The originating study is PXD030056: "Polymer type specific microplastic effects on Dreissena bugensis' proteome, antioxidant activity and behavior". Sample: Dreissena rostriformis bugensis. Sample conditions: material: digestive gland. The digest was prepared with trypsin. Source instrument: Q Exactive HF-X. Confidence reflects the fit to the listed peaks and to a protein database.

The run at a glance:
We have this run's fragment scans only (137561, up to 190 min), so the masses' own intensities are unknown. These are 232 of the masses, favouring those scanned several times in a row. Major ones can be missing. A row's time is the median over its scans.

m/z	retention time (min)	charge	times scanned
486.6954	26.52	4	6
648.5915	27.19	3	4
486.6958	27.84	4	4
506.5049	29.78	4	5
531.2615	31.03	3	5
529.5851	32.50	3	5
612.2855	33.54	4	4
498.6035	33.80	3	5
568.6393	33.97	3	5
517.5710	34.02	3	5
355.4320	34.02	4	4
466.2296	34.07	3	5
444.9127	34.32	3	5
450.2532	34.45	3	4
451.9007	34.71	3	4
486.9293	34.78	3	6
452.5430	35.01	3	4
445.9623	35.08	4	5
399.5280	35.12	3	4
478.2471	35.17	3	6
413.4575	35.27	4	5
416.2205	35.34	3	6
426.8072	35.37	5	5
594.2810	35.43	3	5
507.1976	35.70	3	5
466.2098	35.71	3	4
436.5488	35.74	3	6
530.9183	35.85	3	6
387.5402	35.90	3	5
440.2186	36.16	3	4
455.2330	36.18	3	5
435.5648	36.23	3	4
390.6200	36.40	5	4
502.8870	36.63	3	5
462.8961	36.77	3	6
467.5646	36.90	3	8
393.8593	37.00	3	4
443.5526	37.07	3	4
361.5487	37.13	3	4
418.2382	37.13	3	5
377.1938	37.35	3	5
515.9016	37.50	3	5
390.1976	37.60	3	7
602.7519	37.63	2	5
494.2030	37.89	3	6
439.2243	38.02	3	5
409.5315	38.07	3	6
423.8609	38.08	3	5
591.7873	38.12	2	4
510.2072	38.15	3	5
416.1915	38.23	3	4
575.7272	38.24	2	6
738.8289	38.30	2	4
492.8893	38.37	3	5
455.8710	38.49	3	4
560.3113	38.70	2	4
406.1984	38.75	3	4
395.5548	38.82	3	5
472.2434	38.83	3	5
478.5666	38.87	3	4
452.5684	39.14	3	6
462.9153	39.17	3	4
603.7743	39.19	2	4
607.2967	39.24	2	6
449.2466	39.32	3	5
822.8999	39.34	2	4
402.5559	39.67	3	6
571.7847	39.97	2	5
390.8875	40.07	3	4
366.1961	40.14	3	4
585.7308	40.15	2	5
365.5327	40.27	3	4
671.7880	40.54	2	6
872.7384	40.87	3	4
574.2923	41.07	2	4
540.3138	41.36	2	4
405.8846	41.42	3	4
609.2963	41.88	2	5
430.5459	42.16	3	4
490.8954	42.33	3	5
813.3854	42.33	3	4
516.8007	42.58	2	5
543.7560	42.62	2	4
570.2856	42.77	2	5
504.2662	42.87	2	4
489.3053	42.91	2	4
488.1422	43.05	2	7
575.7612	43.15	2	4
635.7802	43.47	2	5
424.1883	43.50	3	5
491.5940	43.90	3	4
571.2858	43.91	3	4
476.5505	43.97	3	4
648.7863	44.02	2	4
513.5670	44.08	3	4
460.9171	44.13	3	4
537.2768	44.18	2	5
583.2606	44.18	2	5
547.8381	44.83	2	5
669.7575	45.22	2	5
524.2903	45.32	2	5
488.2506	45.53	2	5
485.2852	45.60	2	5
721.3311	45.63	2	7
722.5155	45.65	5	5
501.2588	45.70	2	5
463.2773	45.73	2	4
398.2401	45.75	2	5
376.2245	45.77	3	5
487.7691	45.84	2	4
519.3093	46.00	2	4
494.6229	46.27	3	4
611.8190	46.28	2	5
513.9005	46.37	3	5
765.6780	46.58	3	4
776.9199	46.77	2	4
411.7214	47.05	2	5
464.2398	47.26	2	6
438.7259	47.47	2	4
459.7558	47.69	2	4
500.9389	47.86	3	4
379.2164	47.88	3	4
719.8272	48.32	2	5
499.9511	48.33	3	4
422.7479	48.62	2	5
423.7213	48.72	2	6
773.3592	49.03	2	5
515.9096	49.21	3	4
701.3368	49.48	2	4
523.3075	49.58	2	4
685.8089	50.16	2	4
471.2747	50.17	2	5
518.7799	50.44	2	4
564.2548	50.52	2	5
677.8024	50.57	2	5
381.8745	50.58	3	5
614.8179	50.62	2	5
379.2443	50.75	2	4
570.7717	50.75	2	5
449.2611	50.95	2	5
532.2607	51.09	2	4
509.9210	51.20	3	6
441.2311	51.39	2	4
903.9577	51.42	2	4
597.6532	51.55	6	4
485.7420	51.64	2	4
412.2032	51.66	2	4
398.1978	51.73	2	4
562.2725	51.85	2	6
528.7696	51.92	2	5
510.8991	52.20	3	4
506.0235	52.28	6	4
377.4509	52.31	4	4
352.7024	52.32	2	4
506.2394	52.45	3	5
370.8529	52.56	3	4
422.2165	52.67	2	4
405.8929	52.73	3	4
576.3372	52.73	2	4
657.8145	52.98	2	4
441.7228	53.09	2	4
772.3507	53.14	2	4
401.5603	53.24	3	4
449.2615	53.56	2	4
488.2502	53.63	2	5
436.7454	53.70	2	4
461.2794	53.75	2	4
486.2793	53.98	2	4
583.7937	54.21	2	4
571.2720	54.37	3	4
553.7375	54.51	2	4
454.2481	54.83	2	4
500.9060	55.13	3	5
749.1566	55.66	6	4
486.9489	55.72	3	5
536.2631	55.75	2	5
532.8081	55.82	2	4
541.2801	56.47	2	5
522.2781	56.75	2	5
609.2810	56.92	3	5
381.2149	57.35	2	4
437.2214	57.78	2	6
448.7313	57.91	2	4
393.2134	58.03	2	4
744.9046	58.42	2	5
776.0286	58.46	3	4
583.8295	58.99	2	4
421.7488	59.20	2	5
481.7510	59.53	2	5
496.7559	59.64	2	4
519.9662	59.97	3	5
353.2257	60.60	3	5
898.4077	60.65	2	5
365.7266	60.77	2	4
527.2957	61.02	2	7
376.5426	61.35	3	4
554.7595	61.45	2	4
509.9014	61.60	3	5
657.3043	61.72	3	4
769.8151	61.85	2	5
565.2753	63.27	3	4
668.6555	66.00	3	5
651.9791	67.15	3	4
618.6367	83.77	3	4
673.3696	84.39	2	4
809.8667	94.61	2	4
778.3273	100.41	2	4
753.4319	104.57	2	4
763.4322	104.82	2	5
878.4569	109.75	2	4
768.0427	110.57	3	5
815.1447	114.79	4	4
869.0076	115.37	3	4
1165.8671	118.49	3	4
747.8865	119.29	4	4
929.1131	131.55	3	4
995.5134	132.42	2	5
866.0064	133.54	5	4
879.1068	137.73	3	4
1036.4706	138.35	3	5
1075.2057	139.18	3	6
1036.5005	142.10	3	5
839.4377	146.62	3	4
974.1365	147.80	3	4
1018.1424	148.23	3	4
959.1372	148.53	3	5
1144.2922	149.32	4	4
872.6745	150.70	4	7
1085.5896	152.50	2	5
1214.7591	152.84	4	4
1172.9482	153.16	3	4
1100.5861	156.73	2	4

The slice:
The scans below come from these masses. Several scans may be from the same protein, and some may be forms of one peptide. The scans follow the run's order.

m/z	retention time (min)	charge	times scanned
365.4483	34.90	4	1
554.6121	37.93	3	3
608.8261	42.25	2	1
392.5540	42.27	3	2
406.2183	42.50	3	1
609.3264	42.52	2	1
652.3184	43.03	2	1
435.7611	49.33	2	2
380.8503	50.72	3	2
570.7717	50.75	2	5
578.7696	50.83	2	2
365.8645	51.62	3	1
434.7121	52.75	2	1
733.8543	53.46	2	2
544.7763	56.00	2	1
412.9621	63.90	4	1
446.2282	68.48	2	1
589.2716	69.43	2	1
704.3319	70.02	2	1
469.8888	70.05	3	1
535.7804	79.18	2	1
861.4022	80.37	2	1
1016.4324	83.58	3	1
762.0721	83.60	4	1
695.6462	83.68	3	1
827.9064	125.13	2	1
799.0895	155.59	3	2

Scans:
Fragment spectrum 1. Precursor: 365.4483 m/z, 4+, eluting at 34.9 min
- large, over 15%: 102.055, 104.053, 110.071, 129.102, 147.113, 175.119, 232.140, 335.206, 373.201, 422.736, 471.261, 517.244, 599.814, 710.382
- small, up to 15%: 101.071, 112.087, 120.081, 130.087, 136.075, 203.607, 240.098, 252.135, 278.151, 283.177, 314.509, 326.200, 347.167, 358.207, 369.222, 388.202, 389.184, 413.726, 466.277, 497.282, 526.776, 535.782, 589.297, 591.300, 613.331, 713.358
Candidate peptides: {"RKPDSIEVQQMK": 0.90}
Protein: FERM domain-containing protein (DPMN_055454, A0A9D4CQT9, Dreissena polymorpha)
Peak annotations: 129.10 [y1-H2O] | 104.05 [immonium M] | 517.24 [y4-NH3] | 102.06 [immonium E] | 147.11 [y1] | 101.07 [immonium Q] | 389.18 [y3-NH3] | 130.09 [y1-NH3] | 278.15 [y2] | 388.20 [y3-H2O] | 203.61 [y3 2+] | 413.73 [b7 2+] | 497.28 [b4] | 112.09 [immonium R-NH3]

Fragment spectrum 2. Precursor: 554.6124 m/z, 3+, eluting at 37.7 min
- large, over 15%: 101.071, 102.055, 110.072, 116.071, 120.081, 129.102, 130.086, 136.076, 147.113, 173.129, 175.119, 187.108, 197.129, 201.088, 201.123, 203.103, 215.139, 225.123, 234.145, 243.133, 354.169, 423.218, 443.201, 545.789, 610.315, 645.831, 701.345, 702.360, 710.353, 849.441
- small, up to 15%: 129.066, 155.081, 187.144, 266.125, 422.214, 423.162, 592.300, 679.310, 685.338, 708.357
Candidate peptides: {"ELEAELQEKKDDSK": 0.99}
Protein: FERM domain-containing protein (DPMN_055454, A0A9D4CQT9, Dreissena polymorpha)
Peak annotations: 129.10 [y1-H2O] | 215.14 [a2] | 234.15 [y2] | 645.83 [y11 2+] | 102.06 [a1] | 545.79 [y9 2+] | 225.12 [b2-H2O] | 147.11 [y1] | 701.35 [y12-H2O 2+] | 710.35 [y12 2+] | 610.32 [y10 2+] | 201.09 [int EA] | 354.17 [b3-H2O] | 130.09 [y1-NH3] | 849.44 [y7] | 101.07 [immonium Q] | 243.13 [b2] | 685.34 [b6] | 592.30 [y5]

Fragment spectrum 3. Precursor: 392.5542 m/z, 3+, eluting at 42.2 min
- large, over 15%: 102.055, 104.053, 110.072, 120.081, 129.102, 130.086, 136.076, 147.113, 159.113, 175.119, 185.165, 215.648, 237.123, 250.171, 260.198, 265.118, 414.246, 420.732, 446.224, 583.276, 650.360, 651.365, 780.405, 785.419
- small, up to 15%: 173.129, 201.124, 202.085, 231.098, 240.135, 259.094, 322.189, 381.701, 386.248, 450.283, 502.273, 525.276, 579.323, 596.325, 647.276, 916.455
Candidate peptides: {"RKELEEMLK": 0.99}
Protein: FERM domain-containing protein (DPMN_055454, A0A9D4CQT9, Dreissena polymorpha)
Peak annotations: 129.10 [y1-H2O] | 147.11 [y1] | 130.09 [y1-NH3] | 102.06 [immonium E] | 785.42 [b6] | 446.22 [y7 2+] | 260.20 [y2] | 104.05 [immonium M] | 414.25 [b3] | 916.46 [b7] | 502.27 [y4-H2O] | 381.70 [y6 2+] | 386.25 [a3]

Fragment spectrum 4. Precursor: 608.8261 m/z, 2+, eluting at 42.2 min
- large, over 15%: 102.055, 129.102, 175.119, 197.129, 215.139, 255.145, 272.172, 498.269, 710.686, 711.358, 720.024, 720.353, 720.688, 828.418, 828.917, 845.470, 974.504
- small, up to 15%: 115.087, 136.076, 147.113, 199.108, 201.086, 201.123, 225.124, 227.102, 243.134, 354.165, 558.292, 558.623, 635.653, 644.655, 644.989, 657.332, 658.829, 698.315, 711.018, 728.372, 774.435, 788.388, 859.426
Candidate peptides: {"ELEAELQEKK": 0.90}
Protein: FERM domain-containing protein (DPMN_055454, A0A9D4CQT9, Dreissena polymorpha)
Peak annotations: 129.10 [y1-H2O] | 215.14 [a2] | 845.47 [y7] | 102.06 [a1] | 147.11 [y1] | 243.13 [b2] | 774.44 [y6] | 225.12 [b2-H2O] | 354.17 [b3-H2O]

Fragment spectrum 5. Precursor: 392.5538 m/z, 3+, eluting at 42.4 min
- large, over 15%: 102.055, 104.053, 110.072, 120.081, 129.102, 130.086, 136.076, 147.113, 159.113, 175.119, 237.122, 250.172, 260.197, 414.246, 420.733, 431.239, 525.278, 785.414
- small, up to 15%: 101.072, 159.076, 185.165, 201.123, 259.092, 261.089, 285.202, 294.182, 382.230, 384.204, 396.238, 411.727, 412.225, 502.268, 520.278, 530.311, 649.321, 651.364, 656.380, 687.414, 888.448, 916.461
The same precursor as scan 3 and at about the same time. The peaks in common include that scan's b3, b6, b7, y1 and y2.
Candidate peptides: {"RKELEEMLK": 0.99}
Protein: FERM domain-containing protein (DPMN_055454, A0A9D4CQT9, Dreissena polymorpha)
Peak annotations: 129.10 [y1-H2O] | 147.11 [y1] | 130.09 [y1-NH3] | 102.06 [immonium E] | 785.41 [b6] | 260.20 [y2] | 414.25 [b3] | 104.05 [immonium M] | 649.32 [y5] | 520.28 [y4] | 916.46 [b7] | 285.20 [b2] | 396.24 [b3-H2O] | 502.27 [y4-H2O] | 384.20 [b6-H2O 2+] | 656.38 [b5]

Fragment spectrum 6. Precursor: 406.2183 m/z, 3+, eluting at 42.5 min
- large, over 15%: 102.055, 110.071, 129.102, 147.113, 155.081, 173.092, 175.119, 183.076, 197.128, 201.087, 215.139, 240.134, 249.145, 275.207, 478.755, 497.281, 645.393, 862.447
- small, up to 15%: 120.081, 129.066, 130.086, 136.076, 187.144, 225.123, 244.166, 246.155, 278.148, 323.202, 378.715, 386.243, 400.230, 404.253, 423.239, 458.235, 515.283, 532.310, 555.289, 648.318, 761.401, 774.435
Relative to scan 2, this peptide measures about 445.18 Da lighter. Shared peaks include scan 2's y1. Moved by the same mass, divided by the ion's charge: scan 2's y7 to 404.25 (y3 here), y9 2+ to 323.20 (y5 2+ here), y11 2+ to 423.24 (y7 2+ here).
Candidate peptides: {"ELEAELQEKK": 0.99}
Protein: FERM domain-containing protein (DPMN_055454, A0A9D4CQT9, Dreissena polymorpha)
Peak annotations: 129.10 [y1-H2O] | 102.06 [a1] | 215.14 [a2] | 645.39 [y5] | 478.76 [y8-H2O 2+] | 147.11 [y1] | 275.21 [y2] | 378.72 [y6-H2O 2+] | 130.09 [y1-NH3] | 532.31 [y4] | 225.12 [b2-H2O] | 515.28 [y4-NH3] | 423.24 [y7 2+] | 774.44 [y6] | 404.25 [y3] | 323.20 [y5 2+] | 386.24 [y3-H2O]

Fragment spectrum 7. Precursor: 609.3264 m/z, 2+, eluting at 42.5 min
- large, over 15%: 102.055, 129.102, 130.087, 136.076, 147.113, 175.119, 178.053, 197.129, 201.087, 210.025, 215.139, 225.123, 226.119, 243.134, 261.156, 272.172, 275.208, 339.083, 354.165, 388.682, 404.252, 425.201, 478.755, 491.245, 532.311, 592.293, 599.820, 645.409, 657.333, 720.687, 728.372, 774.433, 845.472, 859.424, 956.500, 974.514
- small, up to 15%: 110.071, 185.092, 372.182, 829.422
Candidate peptides: {"ELEAELQEKK with an M+1 precursor": 0.99}
Protein: FERM domain-containing protein (DPMN_055454, A0A9D4CQT9, Dreissena polymorpha)
Peak annotations: 215.14 [a2] | 129.10 [y1-H2O] | 845.47 [y7] | 974.51 [y8] | 102.06 [a1] | 147.11 [y1] | 354.17 [b3-H2O] | 774.43 [y6] | 243.13 [b2] | 225.12 [b2-H2O] | 275.21 [y2] | 599.82 [precursor-H2O 2+] | 130.09 [y1-NH3] | 201.09 [int EA] | 425.20 [b4-H2O] | 532.31 [y4] | 478.76 [y8-H2O 2+] | 956.50 [y8-H2O] | 404.25 [y3]

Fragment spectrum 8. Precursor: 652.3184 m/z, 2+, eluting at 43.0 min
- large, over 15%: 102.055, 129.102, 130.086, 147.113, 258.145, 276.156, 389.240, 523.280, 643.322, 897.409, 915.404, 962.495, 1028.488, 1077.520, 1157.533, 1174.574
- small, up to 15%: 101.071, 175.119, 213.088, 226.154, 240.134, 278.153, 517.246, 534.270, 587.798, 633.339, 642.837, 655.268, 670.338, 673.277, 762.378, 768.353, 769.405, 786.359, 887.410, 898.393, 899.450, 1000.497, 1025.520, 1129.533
Candidate peptides: {"EEEREIEIEK": 0.99}
Protein: FERM domain-containing protein (DPMN_055454, A0A9D4CQT9, Dreissena polymorpha)
Peak annotations: 915.40 [b7] | 147.11 [y1] | 129.10 [y1-H2O] | 1157.53 [b9] | 258.15 [y2-H2O] | 1028.49 [b8] | 643.32 [precursor-H2O 2+] | 130.09 [y1-NH3] | 276.16 [y2] | 102.06 [a1] | 523.28 [y8 2+] | 389.24 [y3] | 1129.53 [a9] | 587.80 [y9 2+] | 786.36 [b6] | 887.41 [a7] | 1000.50 [a8] | 768.35 [b6-H2O] | 655.27 [b5-H2O] | 673.28 [b5]

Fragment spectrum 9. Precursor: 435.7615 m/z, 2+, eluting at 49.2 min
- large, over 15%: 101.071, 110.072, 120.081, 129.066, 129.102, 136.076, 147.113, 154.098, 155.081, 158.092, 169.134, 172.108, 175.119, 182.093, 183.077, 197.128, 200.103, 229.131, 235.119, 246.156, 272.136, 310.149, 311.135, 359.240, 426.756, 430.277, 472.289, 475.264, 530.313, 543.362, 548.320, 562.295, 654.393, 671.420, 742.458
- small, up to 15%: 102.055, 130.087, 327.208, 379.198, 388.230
Candidate peptides: {"QAQLALAR": 0.99}
Protein: FERM domain-containing protein (DPMN_055454, A0A9D4CQT9, Dreissena polymorpha)
Peak annotations: 430.28 [y4] | 175.12 [y1] | 543.36 [y5] | 671.42 [y6] | 311.14 [b3-NH3] | 426.76 [precursor-H2O 2+] | 182.09 [b2-H2O] | 101.07 [a1] | 359.24 [y3] | 654.39 [y6-NH3] | 246.16 [y2] | 200.10 [b2] | 742.46 [y7] | 183.08 [b2-NH3] | 172.11 [a2] | 310.15 [b3-H2O] | 229.13 [y2-NH3] | 158.09 [y1-NH3]

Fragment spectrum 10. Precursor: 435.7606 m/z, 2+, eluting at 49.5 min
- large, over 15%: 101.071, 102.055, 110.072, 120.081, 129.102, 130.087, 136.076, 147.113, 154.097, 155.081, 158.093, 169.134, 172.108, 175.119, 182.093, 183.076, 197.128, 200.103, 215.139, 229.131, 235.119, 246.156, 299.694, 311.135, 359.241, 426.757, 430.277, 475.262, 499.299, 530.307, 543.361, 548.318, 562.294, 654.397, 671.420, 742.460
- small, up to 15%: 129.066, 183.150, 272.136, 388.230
Same precursor as scan 9 and at about the same time. The peaks in common include that scan's b2, y1, y2, y3, y4, y5, y6 and y7.
Candidate peptides: {"QAQLALAR": 0.99}
Protein: FERM domain-containing protein (DPMN_055454, A0A9D4CQT9, Dreissena polymorpha)
Peak annotations: 175.12 [y1] | 430.28 [y4] | 543.36 [y5] | 311.14 [b3-NH3] | 671.42 [y6] | 426.76 [precursor-H2O 2+] | 359.24 [y3] | 101.07 [a1] | 182.09 [b2-H2O] | 246.16 [y2] | 183.08 [b2-NH3] | 654.40 [y6-NH3] | 200.10 [b2] | 172.11 [a2] | 742.46 [y7] | 158.09 [y1-NH3] | 229.13 [y2-NH3]

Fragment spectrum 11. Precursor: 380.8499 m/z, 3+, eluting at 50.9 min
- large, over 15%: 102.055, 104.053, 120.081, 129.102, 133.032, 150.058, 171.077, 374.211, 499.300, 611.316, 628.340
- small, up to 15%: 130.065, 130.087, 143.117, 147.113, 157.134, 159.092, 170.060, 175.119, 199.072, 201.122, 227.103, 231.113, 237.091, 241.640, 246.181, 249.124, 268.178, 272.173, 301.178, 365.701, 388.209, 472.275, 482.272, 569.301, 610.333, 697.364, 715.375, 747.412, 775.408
Candidate peptides: {"KRVDEFESM": 0.99}
Protein: FERM domain-containing protein (DPMN_055454, A0A9D4CQT9, Dreissena polymorpha)
Peak annotations: 120.08 [immonium F] | 150.06 [y1] | 104.05 [immonium M] | 102.06 [immonium E] | 628.34 [b5] | 499.30 [b4] | 611.32 [b5-NH3] | 775.41 [b6] | 241.64 [b4-NH3 2+] | 482.27 [b4-NH3] | 237.09 [y2] | 747.41 [a6] | 268.18 [b2-NH3] | 610.33 [b5-H2O] | 388.21 [b6 2+]

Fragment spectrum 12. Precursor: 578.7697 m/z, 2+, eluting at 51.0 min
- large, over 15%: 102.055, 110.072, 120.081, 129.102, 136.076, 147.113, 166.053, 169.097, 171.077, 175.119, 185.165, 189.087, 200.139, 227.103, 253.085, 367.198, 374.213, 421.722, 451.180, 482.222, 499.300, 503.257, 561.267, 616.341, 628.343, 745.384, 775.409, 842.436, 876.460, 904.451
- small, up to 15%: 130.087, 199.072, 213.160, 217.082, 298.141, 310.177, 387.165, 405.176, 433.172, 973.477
Compared with scan 11, this peptide measures about 16.00 Da heavier. Recurring here: scan 11's b4, b5 and b6. Moved by the same mass: scan 11's y1 to 166.05, y2 to 253.09.
Candidate peptides: {"KRVDEFESM(+15.99)": 0.99}
Protein: FERM domain-containing protein (DPMN_055454, A0A9D4CQT9, Dreissena polymorpha)
Peak annotations: 166.05 [y1] | 253.09 [y2] | 904.45 [b7] | 102.06 [immonium E] | 189.09 [y2-CH4SO] | 120.08 [immonium F] | 876.46 [a7] | 499.30 [b4] | 628.34 [b5] | 775.41 [b6] | 973.48 [b8-H2O]

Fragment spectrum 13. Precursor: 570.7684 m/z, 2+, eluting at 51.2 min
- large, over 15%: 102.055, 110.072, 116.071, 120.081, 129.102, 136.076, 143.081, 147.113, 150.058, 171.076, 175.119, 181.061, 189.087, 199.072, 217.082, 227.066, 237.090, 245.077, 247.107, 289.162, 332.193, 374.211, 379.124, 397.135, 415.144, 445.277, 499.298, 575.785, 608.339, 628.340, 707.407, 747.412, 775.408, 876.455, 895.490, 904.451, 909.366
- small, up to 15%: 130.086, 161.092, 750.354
Same neutral mass as scan 11, in a different charge state and at about the same time. Recurring here: scan 11's b4, b5, b6, y1 and y2.
Candidate peptides: {"KRVDEFESM": 0.99}
Protein: FERM domain-containing protein (DPMN_055454, A0A9D4CQT9, Dreissena polymorpha)
Peak annotations: 904.45 [b7] | 150.06 [y1] | 237.09 [y2] | 120.08 [immonium F] | 876.46 [a7] | 628.34 [b5] | 102.06 [immonium E] | 499.30 [b4] | 775.41 [b6] | 747.41 [a6]

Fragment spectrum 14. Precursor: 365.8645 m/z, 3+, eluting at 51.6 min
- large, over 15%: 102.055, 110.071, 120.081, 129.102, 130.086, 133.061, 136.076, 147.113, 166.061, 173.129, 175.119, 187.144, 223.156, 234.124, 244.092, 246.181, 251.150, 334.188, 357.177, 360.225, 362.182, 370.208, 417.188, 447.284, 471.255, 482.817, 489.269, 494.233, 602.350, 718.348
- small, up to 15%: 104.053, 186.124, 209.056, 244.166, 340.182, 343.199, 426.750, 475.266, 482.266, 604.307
Candidate peptides: {"DQLHLENVK": 0.99}
Protein: FERM domain-containing protein (DPMN_055454, A0A9D4CQT9, Dreissena polymorpha)
Peak annotations: 129.10 [y1-H2O] | 110.07 [immonium H] | 370.21 [y6 2+] | 147.11 [y1] | 602.35 [y5] | 251.15 [int LH] | 130.09 [y1-NH3] | 489.27 [y4] | 360.23 [y3] | 246.18 [y2] | 244.09 [b2] | 223.16 [int LH-CO] | 471.26 [y4-H2O] | 357.18 [b3] | 718.35 [b6-H2O] | 102.06 [immonium E] | 494.23 [b4] | 343.20 [y3-NH3] | 426.75 [y7 2+] | 482.27 [y8-NH3 2+]

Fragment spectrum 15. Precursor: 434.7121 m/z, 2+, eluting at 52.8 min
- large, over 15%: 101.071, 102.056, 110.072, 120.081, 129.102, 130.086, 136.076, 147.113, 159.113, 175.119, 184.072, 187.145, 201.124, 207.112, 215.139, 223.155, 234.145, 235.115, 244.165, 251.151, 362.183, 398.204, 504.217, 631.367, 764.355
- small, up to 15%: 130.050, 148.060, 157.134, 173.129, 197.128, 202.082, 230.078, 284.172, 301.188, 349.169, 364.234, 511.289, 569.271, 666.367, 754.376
Candidate peptides: {"NDQLHLE": 0.80}
Protein: FERM domain-containing protein (DPMN_055454, A0A9D4CQT9, Dreissena polymorpha), if the peptide is right
Peak annotations: 110.07 [immonium H] | 398.20 [y3] | 102.06 [immonium E] | 101.07 [immonium Q] | 148.06 [y1] | 511.29 [y4] | 202.08 [a2] | 754.38 [y6] | 130.05 [y1-H2O] | 230.08 [b2] | 364.23 [int LHL]

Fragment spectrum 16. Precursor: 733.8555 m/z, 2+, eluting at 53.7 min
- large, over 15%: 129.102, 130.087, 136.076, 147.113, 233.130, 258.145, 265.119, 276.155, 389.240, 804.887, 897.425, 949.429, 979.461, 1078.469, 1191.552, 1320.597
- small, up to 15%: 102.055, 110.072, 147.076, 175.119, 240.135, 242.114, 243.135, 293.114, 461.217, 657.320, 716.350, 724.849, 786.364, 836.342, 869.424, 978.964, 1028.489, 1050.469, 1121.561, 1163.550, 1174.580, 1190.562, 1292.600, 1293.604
Against scan 8, this peptide measures about 163.07 Da heavier. Shared peaks include scan 8's y1, y2 and y3. Shifted by that mass: that scan's b5 to 836.34 (b6 here), b6 to 949.43 (b7 here), b7 to 1078.47 (b8 here), b8 to 1191.55 (b9 here), b9 to 1320.60 (b10 here).
Candidate peptides: {"YEEEREIEIEK": 0.99}
Protein: FERM domain-containing protein (DPMN_055454, A0A9D4CQT9, Dreissena polymorpha)
Peak annotations: 1078.47 [b8] | 129.10 [y1-H2O] | 147.11 [y1] | 258.15 [y2-H2O] | 136.08 [immonium Y] | 1191.55 [b9] | 130.09 [y1-NH3] | 1320.60 [b10] | 276.16 [y2] | 265.12 [a2] | 949.43 [b7] | 389.24 [y3] | 1050.47 [a8] | 102.06 [immonium E] | 836.34 [b6] | 724.85 [precursor-H2O 2+] | 293.11 [b2] | 1293.60 [a10 M+1] | 243.14 [int EI] | 1292.60 [a10]

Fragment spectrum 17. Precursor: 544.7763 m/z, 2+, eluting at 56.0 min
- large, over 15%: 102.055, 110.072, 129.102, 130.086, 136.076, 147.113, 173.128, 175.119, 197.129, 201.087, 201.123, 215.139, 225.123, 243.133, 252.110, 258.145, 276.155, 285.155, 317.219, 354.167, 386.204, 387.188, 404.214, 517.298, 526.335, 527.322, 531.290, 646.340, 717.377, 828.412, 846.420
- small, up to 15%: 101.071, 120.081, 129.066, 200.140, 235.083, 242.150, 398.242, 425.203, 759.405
Relative to scan 6, this peptide measures about 128.10 Da lighter. Recurring here: that scan's y1. Moved by the same mass: scan 6's y3 to 276.16 (y2 here), y4 to 404.21 (y3 here), y5 to 517.30 (y4 here), y6 to 646.34 (y5 here).
Candidate peptides: {"ELEAELQEK": 0.99}
Protein: FERM domain-containing protein (DPMN_055454, A0A9D4CQT9, Dreissena polymorpha)
Peak annotations: 215.14 [a2] | 129.10 [y1-H2O] | 717.38 [y6] | 147.11 [y1] | 517.30 [y4] | 225.12 [b2-H2O] | 102.06 [a1] | 846.42 [y7] | 646.34 [y5] | 387.19 [y3-NH3] | 354.17 [b3-H2O] | 201.09 [int EA] | 276.16 [y2] | 258.15 [y2-H2O] | 243.13 [b2] | 404.21 [y3] | 386.20 [y3-H2O] | 130.09 [y1-NH3] | 828.41 [y7-H2O] | 242.15 [int LQ] | 425.20 [b4-H2O] | 101.07 [immonium Q]

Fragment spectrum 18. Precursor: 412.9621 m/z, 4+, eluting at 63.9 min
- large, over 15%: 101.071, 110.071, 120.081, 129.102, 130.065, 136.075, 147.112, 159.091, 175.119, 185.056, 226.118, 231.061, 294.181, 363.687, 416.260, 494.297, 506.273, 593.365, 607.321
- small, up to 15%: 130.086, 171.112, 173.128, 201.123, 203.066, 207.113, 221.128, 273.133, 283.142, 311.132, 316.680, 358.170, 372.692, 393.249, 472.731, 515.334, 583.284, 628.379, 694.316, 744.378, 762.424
Candidate peptides: {"IKNWYAEHTSMLR": 0.90}
Protein: FERM domain-containing protein (DPMN_055454, A0A9D4CQT9, Dreissena polymorpha)
Peak annotations: 136.08 [immonium Y] | 110.07 [immonium H] | 607.32 [y5] | 175.12 [y1] | 159.09 [immonium W] | 506.27 [y4] | 363.69 [y6-H2O 2+] | 372.69 [y6 2+] | 744.38 [y6] | 472.73 [y8 2+]

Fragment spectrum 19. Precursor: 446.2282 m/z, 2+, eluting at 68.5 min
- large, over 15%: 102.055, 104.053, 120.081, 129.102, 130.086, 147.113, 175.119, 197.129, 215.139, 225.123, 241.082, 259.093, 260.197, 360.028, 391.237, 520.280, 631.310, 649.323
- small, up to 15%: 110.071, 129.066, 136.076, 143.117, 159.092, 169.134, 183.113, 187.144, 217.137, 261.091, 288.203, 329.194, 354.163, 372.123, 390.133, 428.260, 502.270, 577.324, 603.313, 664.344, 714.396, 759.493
Against scan 5, this peptide measures about 284.20 Da lighter. The peaks in common include that scan's y1, y2, y4 and y5.
Candidate peptides: {"ELEEMLK": 0.99}
Protein: FERM domain-containing protein (DPMN_055454, A0A9D4CQT9, Dreissena polymorpha)
Peak annotations: 147.11 [y1] | 260.20 [y2] | 129.10 [y1-H2O] | 215.14 [a2] | 649.32 [y5] | 130.09 [y1-NH3] | 102.06 [a1] | 259.09 [int EE] | 631.31 [y5-H2O] | 391.24 [y3] | 520.28 [y4] | 104.05 [immonium M] | 225.12 [b2-H2O] | 241.08 [int EE-H2O] | 390.13 [int EEM] | 372.12 [int EEM-H2O] | 354.16 [b3-H2O] | 502.27 [y4-H2O] | 261.09 [int EM]

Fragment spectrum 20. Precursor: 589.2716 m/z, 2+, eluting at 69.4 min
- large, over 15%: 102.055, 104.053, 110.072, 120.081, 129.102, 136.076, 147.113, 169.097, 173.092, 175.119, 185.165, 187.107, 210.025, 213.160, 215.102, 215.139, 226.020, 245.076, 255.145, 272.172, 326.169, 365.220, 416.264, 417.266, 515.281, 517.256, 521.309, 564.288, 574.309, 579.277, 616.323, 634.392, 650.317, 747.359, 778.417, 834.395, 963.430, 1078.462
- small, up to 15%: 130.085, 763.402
Candidate peptides: {"VDESMVNMPR": 0.99}
Protein: FERM domain-containing protein (DPMN_055454, A0A9D4CQT9, Dreissena polymorpha)
Peak annotations: 272.17 [y2] | 834.40 [y7] | 175.12 [y1] | 616.32 [y5] | 215.10 [b2] | 517.26 [y4] | 1078.46 [y9] | 963.43 [y8] | 747.36 [y6] | 187.11 [a2] | 255.15 [y2-NH3] | 102.06 [immonium E] | 104.05 [immonium M]

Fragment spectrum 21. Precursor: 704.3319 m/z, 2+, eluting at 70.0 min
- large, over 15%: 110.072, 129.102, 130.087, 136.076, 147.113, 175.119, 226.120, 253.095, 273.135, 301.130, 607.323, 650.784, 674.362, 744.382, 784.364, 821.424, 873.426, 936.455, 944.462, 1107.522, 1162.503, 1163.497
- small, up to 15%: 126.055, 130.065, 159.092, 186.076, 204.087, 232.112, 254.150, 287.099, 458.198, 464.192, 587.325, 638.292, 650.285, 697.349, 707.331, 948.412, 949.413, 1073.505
Compared with scan 18, the neutral mass is about 241.17 Da lighter. Recurring here: that scan's y1, y5 and y6.
Candidate peptides: {"NWYAEHTSMLR": 0.90}
Protein: FERM domain-containing protein (DPMN_055454, A0A9D4CQT9, Dreissena polymorpha)
Peak annotations: 110.07 [immonium H] | 273.14 [a2] | 136.08 [immonium Y] | 1107.52 [y9] | 944.46 [y8] | 301.13 [b2] | 175.12 [y1] | 744.38 [y6] | 873.43 [y7] | 607.32 [y5] | 464.19 [b3] | 159.09 [immonium W]
Probable second peptide in the scan: EGRDPTYEVDHLATYTNK/3 at m/z 703.67, with 147.11 [y1] | 458.20 [b4] | 697.35 [y6] | 948.41 [b8] | 1162.50 [b10]

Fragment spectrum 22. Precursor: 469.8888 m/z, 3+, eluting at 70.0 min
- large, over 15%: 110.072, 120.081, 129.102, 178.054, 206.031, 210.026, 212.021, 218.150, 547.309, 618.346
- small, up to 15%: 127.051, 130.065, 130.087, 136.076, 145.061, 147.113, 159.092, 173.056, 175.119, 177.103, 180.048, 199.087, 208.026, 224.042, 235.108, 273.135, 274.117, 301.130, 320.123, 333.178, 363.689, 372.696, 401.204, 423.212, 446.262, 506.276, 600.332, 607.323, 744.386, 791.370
The same neutral mass as scan 21, in a different charge state and at about the same time. The peaks in common include that scan's b2, y1, y5 and y6.
Candidate peptides: {"NWYAEHTSMLR": 0.99}
Protein: FERM domain-containing protein (DPMN_055454, A0A9D4CQT9, Dreissena polymorpha)
Peak annotations: 110.07 [immonium H] | 136.08 [immonium Y] | 607.32 [y5] | 273.14 [a2] | 175.12 [y1] | 159.09 [immonium W] | 506.28 [y4] | 372.70 [y6 2+] | 363.69 [y6-H2O 2+] | 744.39 [y6] | 301.13 [b2]

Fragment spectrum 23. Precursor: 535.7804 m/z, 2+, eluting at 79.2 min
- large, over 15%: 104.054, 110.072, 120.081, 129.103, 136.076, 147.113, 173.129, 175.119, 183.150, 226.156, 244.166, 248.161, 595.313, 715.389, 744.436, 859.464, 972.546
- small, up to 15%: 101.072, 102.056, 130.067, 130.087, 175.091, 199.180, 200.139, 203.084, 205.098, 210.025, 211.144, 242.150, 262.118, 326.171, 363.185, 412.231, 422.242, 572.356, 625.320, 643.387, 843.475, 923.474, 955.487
Candidate peptides: {"FGLQYVDTK": 0.95}
Protein: FERM domain-containing protein (DPMN_055454, A0A9D4CQT9, Dreissena polymorpha)
Peak annotations: 120.08 [immonium F] | 129.10 [y1-H2O] | 136.08 [immonium Y] | 147.11 [y1] | 248.16 [y2] | 625.32 [y5] | 205.10 [b2] | 923.47 [y8] | 130.09 [y1-NH3] | 101.07 [immonium Q] | 363.19 [y3]

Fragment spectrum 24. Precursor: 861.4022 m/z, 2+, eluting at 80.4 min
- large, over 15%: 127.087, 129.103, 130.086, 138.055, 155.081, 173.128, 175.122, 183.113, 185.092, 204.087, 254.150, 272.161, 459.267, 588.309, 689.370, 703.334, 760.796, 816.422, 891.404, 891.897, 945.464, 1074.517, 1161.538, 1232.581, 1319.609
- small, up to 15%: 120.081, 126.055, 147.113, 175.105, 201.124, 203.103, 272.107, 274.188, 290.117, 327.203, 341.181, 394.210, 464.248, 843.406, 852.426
Candidate peptides: {"LSAMSASEELDEGQVR": 0.99}
Protein: Vacuolar protein sorting-associated protein 28 homolog (DPMN_083798, A0A9D3Y9Z5, Dreissena polymorpha)
Peak annotations: 1161.54 [y10] | 1319.61 [y12] | 254.15 [b3-H2O] | 588.31 [y5] | 1232.58 [y11] | 945.46 [y8] | 703.33 [y6] | 272.16 [b3] | 1074.52 [y9] | 816.42 [y7] | 175.12 [y1] | 183.11 [b2-H2O] | 173.13 [a2] | 459.27 [y4] | 201.12 [b2] | 272.11 [int SAM-H2O] | 290.12 [int SAM] | 274.19 [y2]

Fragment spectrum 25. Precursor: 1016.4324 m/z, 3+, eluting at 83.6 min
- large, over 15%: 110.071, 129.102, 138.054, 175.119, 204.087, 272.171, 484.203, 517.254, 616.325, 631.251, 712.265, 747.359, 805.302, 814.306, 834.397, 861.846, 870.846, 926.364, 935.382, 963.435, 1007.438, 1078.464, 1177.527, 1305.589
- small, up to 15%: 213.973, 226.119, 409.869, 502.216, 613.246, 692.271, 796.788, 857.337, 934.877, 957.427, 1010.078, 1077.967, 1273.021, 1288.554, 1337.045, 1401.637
Candidate peptides: {"EDKEEDDQEHGDAELQVDESMVNMPR with an M+2 precursor": 0.99}
Protein: FERM domain-containing protein (DPMN_055454, A0A9D4CQT9, Dreissena polymorpha)
Peak annotations: 1078.46 [y9] | 1177.53 [y10] | 963.44 [y8] | 834.40 [y7] | 805.30 [b14-H2O 2+] | 517.25 [y4] | 616.33 [y5] | 814.31 [b14 2+] | 935.38 [b16 2+ M+1] | 272.17 [y2] | 1305.59 [y11] | 870.85 [b15 2+] | 484.20 [b4-H2O] | 747.36 [y6] | 110.07 [immonium H] | 926.36 [b16-NH3 2+] | 175.12 [y1] | 631.25 [b5] | 861.85 [b15-H2O 2+] | 502.22 [b4] | 1337.05 [y23 2+] | 1010.08 [precursor-NH3 3+] | 1288.55 [y11-NH3] | 934.88 [b16 2+] | 1401.64 [y12-NH3] | 613.25 [b5-H2O]

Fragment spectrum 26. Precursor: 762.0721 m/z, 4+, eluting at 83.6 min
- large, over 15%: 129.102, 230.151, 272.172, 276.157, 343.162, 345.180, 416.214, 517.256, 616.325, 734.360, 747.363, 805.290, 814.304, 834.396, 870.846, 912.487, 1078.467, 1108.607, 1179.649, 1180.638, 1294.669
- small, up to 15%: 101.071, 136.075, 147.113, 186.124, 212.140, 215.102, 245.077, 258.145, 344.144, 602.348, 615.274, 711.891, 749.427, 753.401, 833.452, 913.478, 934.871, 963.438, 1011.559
Against scan 20, the neutral mass is about 1867.73 Da heavier. Recurring here: that scan's y2, y4, y5, y6, y7, y8 and y9.
Candidate peptides: {"EDKEEDDQEHGDAELQVDESMVNMPR": 0.90}
Protein: FERM domain-containing protein (DPMN_055454, A0A9D4CQT9, Dreissena polymorpha)
Peak annotations: 343.16 [int QVD] | 814.30 [b14 2+] | 616.33 [y5] | 517.26 [y4] | 1078.47 [y9] | 834.40 [y7] | 345.18 [a3] | 272.17 [y2] | 747.36 [y6] | 870.85 [b15 2+] | 934.87 [b16 2+] | 344.14 [int VDE] | 963.44 [y8] | 245.08 [b2] | 101.07 [immonium Q]

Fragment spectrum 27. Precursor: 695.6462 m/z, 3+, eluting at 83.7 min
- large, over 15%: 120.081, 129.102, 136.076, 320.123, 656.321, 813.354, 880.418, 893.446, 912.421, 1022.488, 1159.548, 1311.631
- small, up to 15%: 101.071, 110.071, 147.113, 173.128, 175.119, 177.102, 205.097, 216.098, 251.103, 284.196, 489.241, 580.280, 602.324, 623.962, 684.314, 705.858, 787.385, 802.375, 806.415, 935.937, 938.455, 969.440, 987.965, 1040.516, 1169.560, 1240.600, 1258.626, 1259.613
Candidate peptides: {"FGDYNSE(+14.02)VHESGFLANER": 0.70, "FGD(+14.02)YNSEVHESGFLANER": 0.15}
Positional isomers that this scan does not fully resolve.
Protein: FERM domain-containing protein (DPMN_055454, A0A9D4CQT9, Dreissena polymorpha)
Peak annotations (first sequence): 120.08 [immonium F] | 136.08 [immonium Y] | 893.45 [y8] | 1022.49 [y9] | 1159.55 [y10] | 320.12 [b3] | 580.28 [y10 2+] | 205.10 [b2] | 1240.60 [y11-H2O] | 175.12 [y1] | 110.07 [immonium H] | 177.10 [a2] | 806.42 [y7] | 489.24 [y4] | 602.32 [y5] | 1258.63 [y11] | 969.44 [y17 2+]

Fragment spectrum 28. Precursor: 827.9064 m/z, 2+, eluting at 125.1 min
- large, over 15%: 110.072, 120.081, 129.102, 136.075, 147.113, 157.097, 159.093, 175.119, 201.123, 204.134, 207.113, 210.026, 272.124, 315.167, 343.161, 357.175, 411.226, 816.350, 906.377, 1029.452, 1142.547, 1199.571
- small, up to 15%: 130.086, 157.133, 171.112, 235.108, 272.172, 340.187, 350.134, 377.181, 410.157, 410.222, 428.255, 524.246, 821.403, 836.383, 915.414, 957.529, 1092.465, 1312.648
Candidate peptides: {"GVDALGLNVYEFSDR": 0.99}
Protein: FERM domain-containing protein (DPMN_055454, A0A9D4CQT9, Dreissena polymorpha)
Peak annotations: 1199.57 [y10] | 136.08 [immonium Y] | 207.11 [int FS-CO] | 129.10 [a2] | 175.12 [y1] | 1029.45 [y8] | 120.08 [immonium F] | 272.12 [b3] | 816.35 [y6] | 343.16 [b4] | 1142.55 [y9] | 157.10 [b2] | 315.17 [a4] | 357.18 [int DALG] | 171.11 [int LG] | 350.13 [int FSD] | 915.41 [y7] | 524.25 [y4] | 1312.65 [y11] | 235.11 [int FS] | 377.18 [y3]

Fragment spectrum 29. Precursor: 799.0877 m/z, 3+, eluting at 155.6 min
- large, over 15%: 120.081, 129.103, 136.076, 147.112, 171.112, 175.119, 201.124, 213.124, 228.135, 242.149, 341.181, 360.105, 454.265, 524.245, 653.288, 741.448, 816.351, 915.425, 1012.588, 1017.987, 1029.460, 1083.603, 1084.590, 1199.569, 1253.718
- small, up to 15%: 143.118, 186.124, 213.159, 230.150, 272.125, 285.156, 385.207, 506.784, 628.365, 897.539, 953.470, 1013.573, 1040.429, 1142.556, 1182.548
Against scan 28, this peptide measures about 740.44 Da heavier. Recurring here: scan 28's y1, y4, y6, y7, y8, y9 and y10. Shifted by that mass: that scan's b2 to 897.54 (b9 here), b4 to 1083.60 (b11 here).
Candidate peptides: {"KGTDLLLGVDALGLNVYEFSDR": 0.99}
Protein: FERM domain-containing protein (DPMN_055454, A0A9D4CQT9, Dreissena polymorpha)
Peak annotations: 816.35 [y6] | 1029.46 [y8] | 1083.60 [b11] | 1199.57 [y10] | 228.14 [int LN] | 175.12 [y1] | 524.25 [y4] | 653.29 [y5] | 915.43 [y7] | 1253.72 [b13] | 120.08 [immonium F] | 741.45 [b7] | 136.08 [immonium Y] | 242.15 [int ALG] | 171.11 [int LG] | 628.37 [b6] | 272.13 [int GVD] | 1142.56 [y9] | 1182.55 [y10-NH3] | 897.54 [b9] | 186.12 [b2] | 143.12 [int LG-CO] | 285.16 [int GLN] | 506.78 [b10 2+] | 385.21 [int LGVD]

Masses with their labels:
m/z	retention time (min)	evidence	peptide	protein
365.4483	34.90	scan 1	RKPDSIEVQQMK	FERM domain-containing protein (A0A9D4CQT9)
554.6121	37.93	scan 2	ELEAELQEKKDDSK	FERM domain-containing protein (A0A9D4CQT9)
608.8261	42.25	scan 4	ELEAELQEKK	FERM domain-containing protein (A0A9D4CQT9)
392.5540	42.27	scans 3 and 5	RKELEEMLK	FERM domain-containing protein (A0A9D4CQT9)
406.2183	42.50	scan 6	ELEAELQEKK	FERM domain-containing protein (A0A9D4CQT9)
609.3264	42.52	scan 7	ELEAELQEKK with an M+1 precursor	FERM domain-containing protein (A0A9D4CQT9)
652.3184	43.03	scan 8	EEEREIEIEK	FERM domain-containing protein (A0A9D4CQT9)
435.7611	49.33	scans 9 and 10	QAQLALAR	FERM domain-containing protein (A0A9D4CQT9)
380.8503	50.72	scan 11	KRVDEFESM	FERM domain-containing protein (A0A9D4CQT9)
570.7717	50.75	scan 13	KRVDEFESM	FERM domain-containing protein (A0A9D4CQT9)
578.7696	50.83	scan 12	KRVDEFESM(+15.99)	FERM domain-containing protein (A0A9D4CQT9)
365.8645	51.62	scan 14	DQLHLENVK	FERM domain-containing protein (A0A9D4CQT9)
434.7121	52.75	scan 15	NDQLHLE (uncertain)	FERM domain-containing protein (A0A9D4CQT9), if the peptide is right
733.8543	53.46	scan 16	YEEEREIEIEK	FERM domain-containing protein (A0A9D4CQT9)
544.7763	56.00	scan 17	ELEAELQEK	FERM domain-containing protein (A0A9D4CQT9)
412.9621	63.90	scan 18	IKNWYAEHTSMLR	FERM domain-containing protein (A0A9D4CQT9)
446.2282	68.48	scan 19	ELEEMLK	FERM domain-containing protein (A0A9D4CQT9)
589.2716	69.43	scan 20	VDESMVNMPR	FERM domain-containing protein (A0A9D4CQT9)
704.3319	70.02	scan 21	NWYAEHTSMLR	FERM domain-containing protein (A0A9D4CQT9)
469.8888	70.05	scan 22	NWYAEHTSMLR	FERM domain-containing protein (A0A9D4CQT9)
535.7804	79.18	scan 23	FGLQYVDTK	FERM domain-containing protein (A0A9D4CQT9)
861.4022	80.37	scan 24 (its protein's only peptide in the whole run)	LSAMSASEELDEGQVR	Vacuolar protein sorting-associated protein 28 homolog (A0A9D3Y9Z5) (rests on one peptide)
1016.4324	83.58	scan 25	EDKEEDDQEHGDAELQVDESMVNMPR with an M+2 precursor	FERM domain-containing protein (A0A9D4CQT9)
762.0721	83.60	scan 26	EDKEEDDQEHGDAELQVDESMVNMPR	FERM domain-containing protein (A0A9D4CQT9)
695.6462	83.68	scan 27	FGDYNSE(+14.02)VHESGFLANER (site uncertain)	FERM domain-containing protein (A0A9D4CQT9)
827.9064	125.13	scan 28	GVDALGLNVYEFSDR	FERM domain-containing protein (A0A9D4CQT9)
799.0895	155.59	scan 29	KGTDLLLGVDALGLNVYEFSDR	FERM domain-containing protein (A0A9D4CQT9)

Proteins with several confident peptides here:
- Scans 1, 2, 3, 4, 5, 6, 7, 8, 9, 10, 11, 12, 13, 14, 16, 17, 18, 19, 20, 21, 22, 23, 25, 26, 27, 28 and 29: 19 peptides of FERM domain-containing protein (DPMN_055454, A0A9D4CQT9, Dreissena polymorpha). These scans cover residues 45-53, 134-151, 172-184, 212-233, 295-306, 337-345, 439-446, 467-503, 513-526, 531-539 and 558-566 of its 566 residues. Scan 15 may belong here too.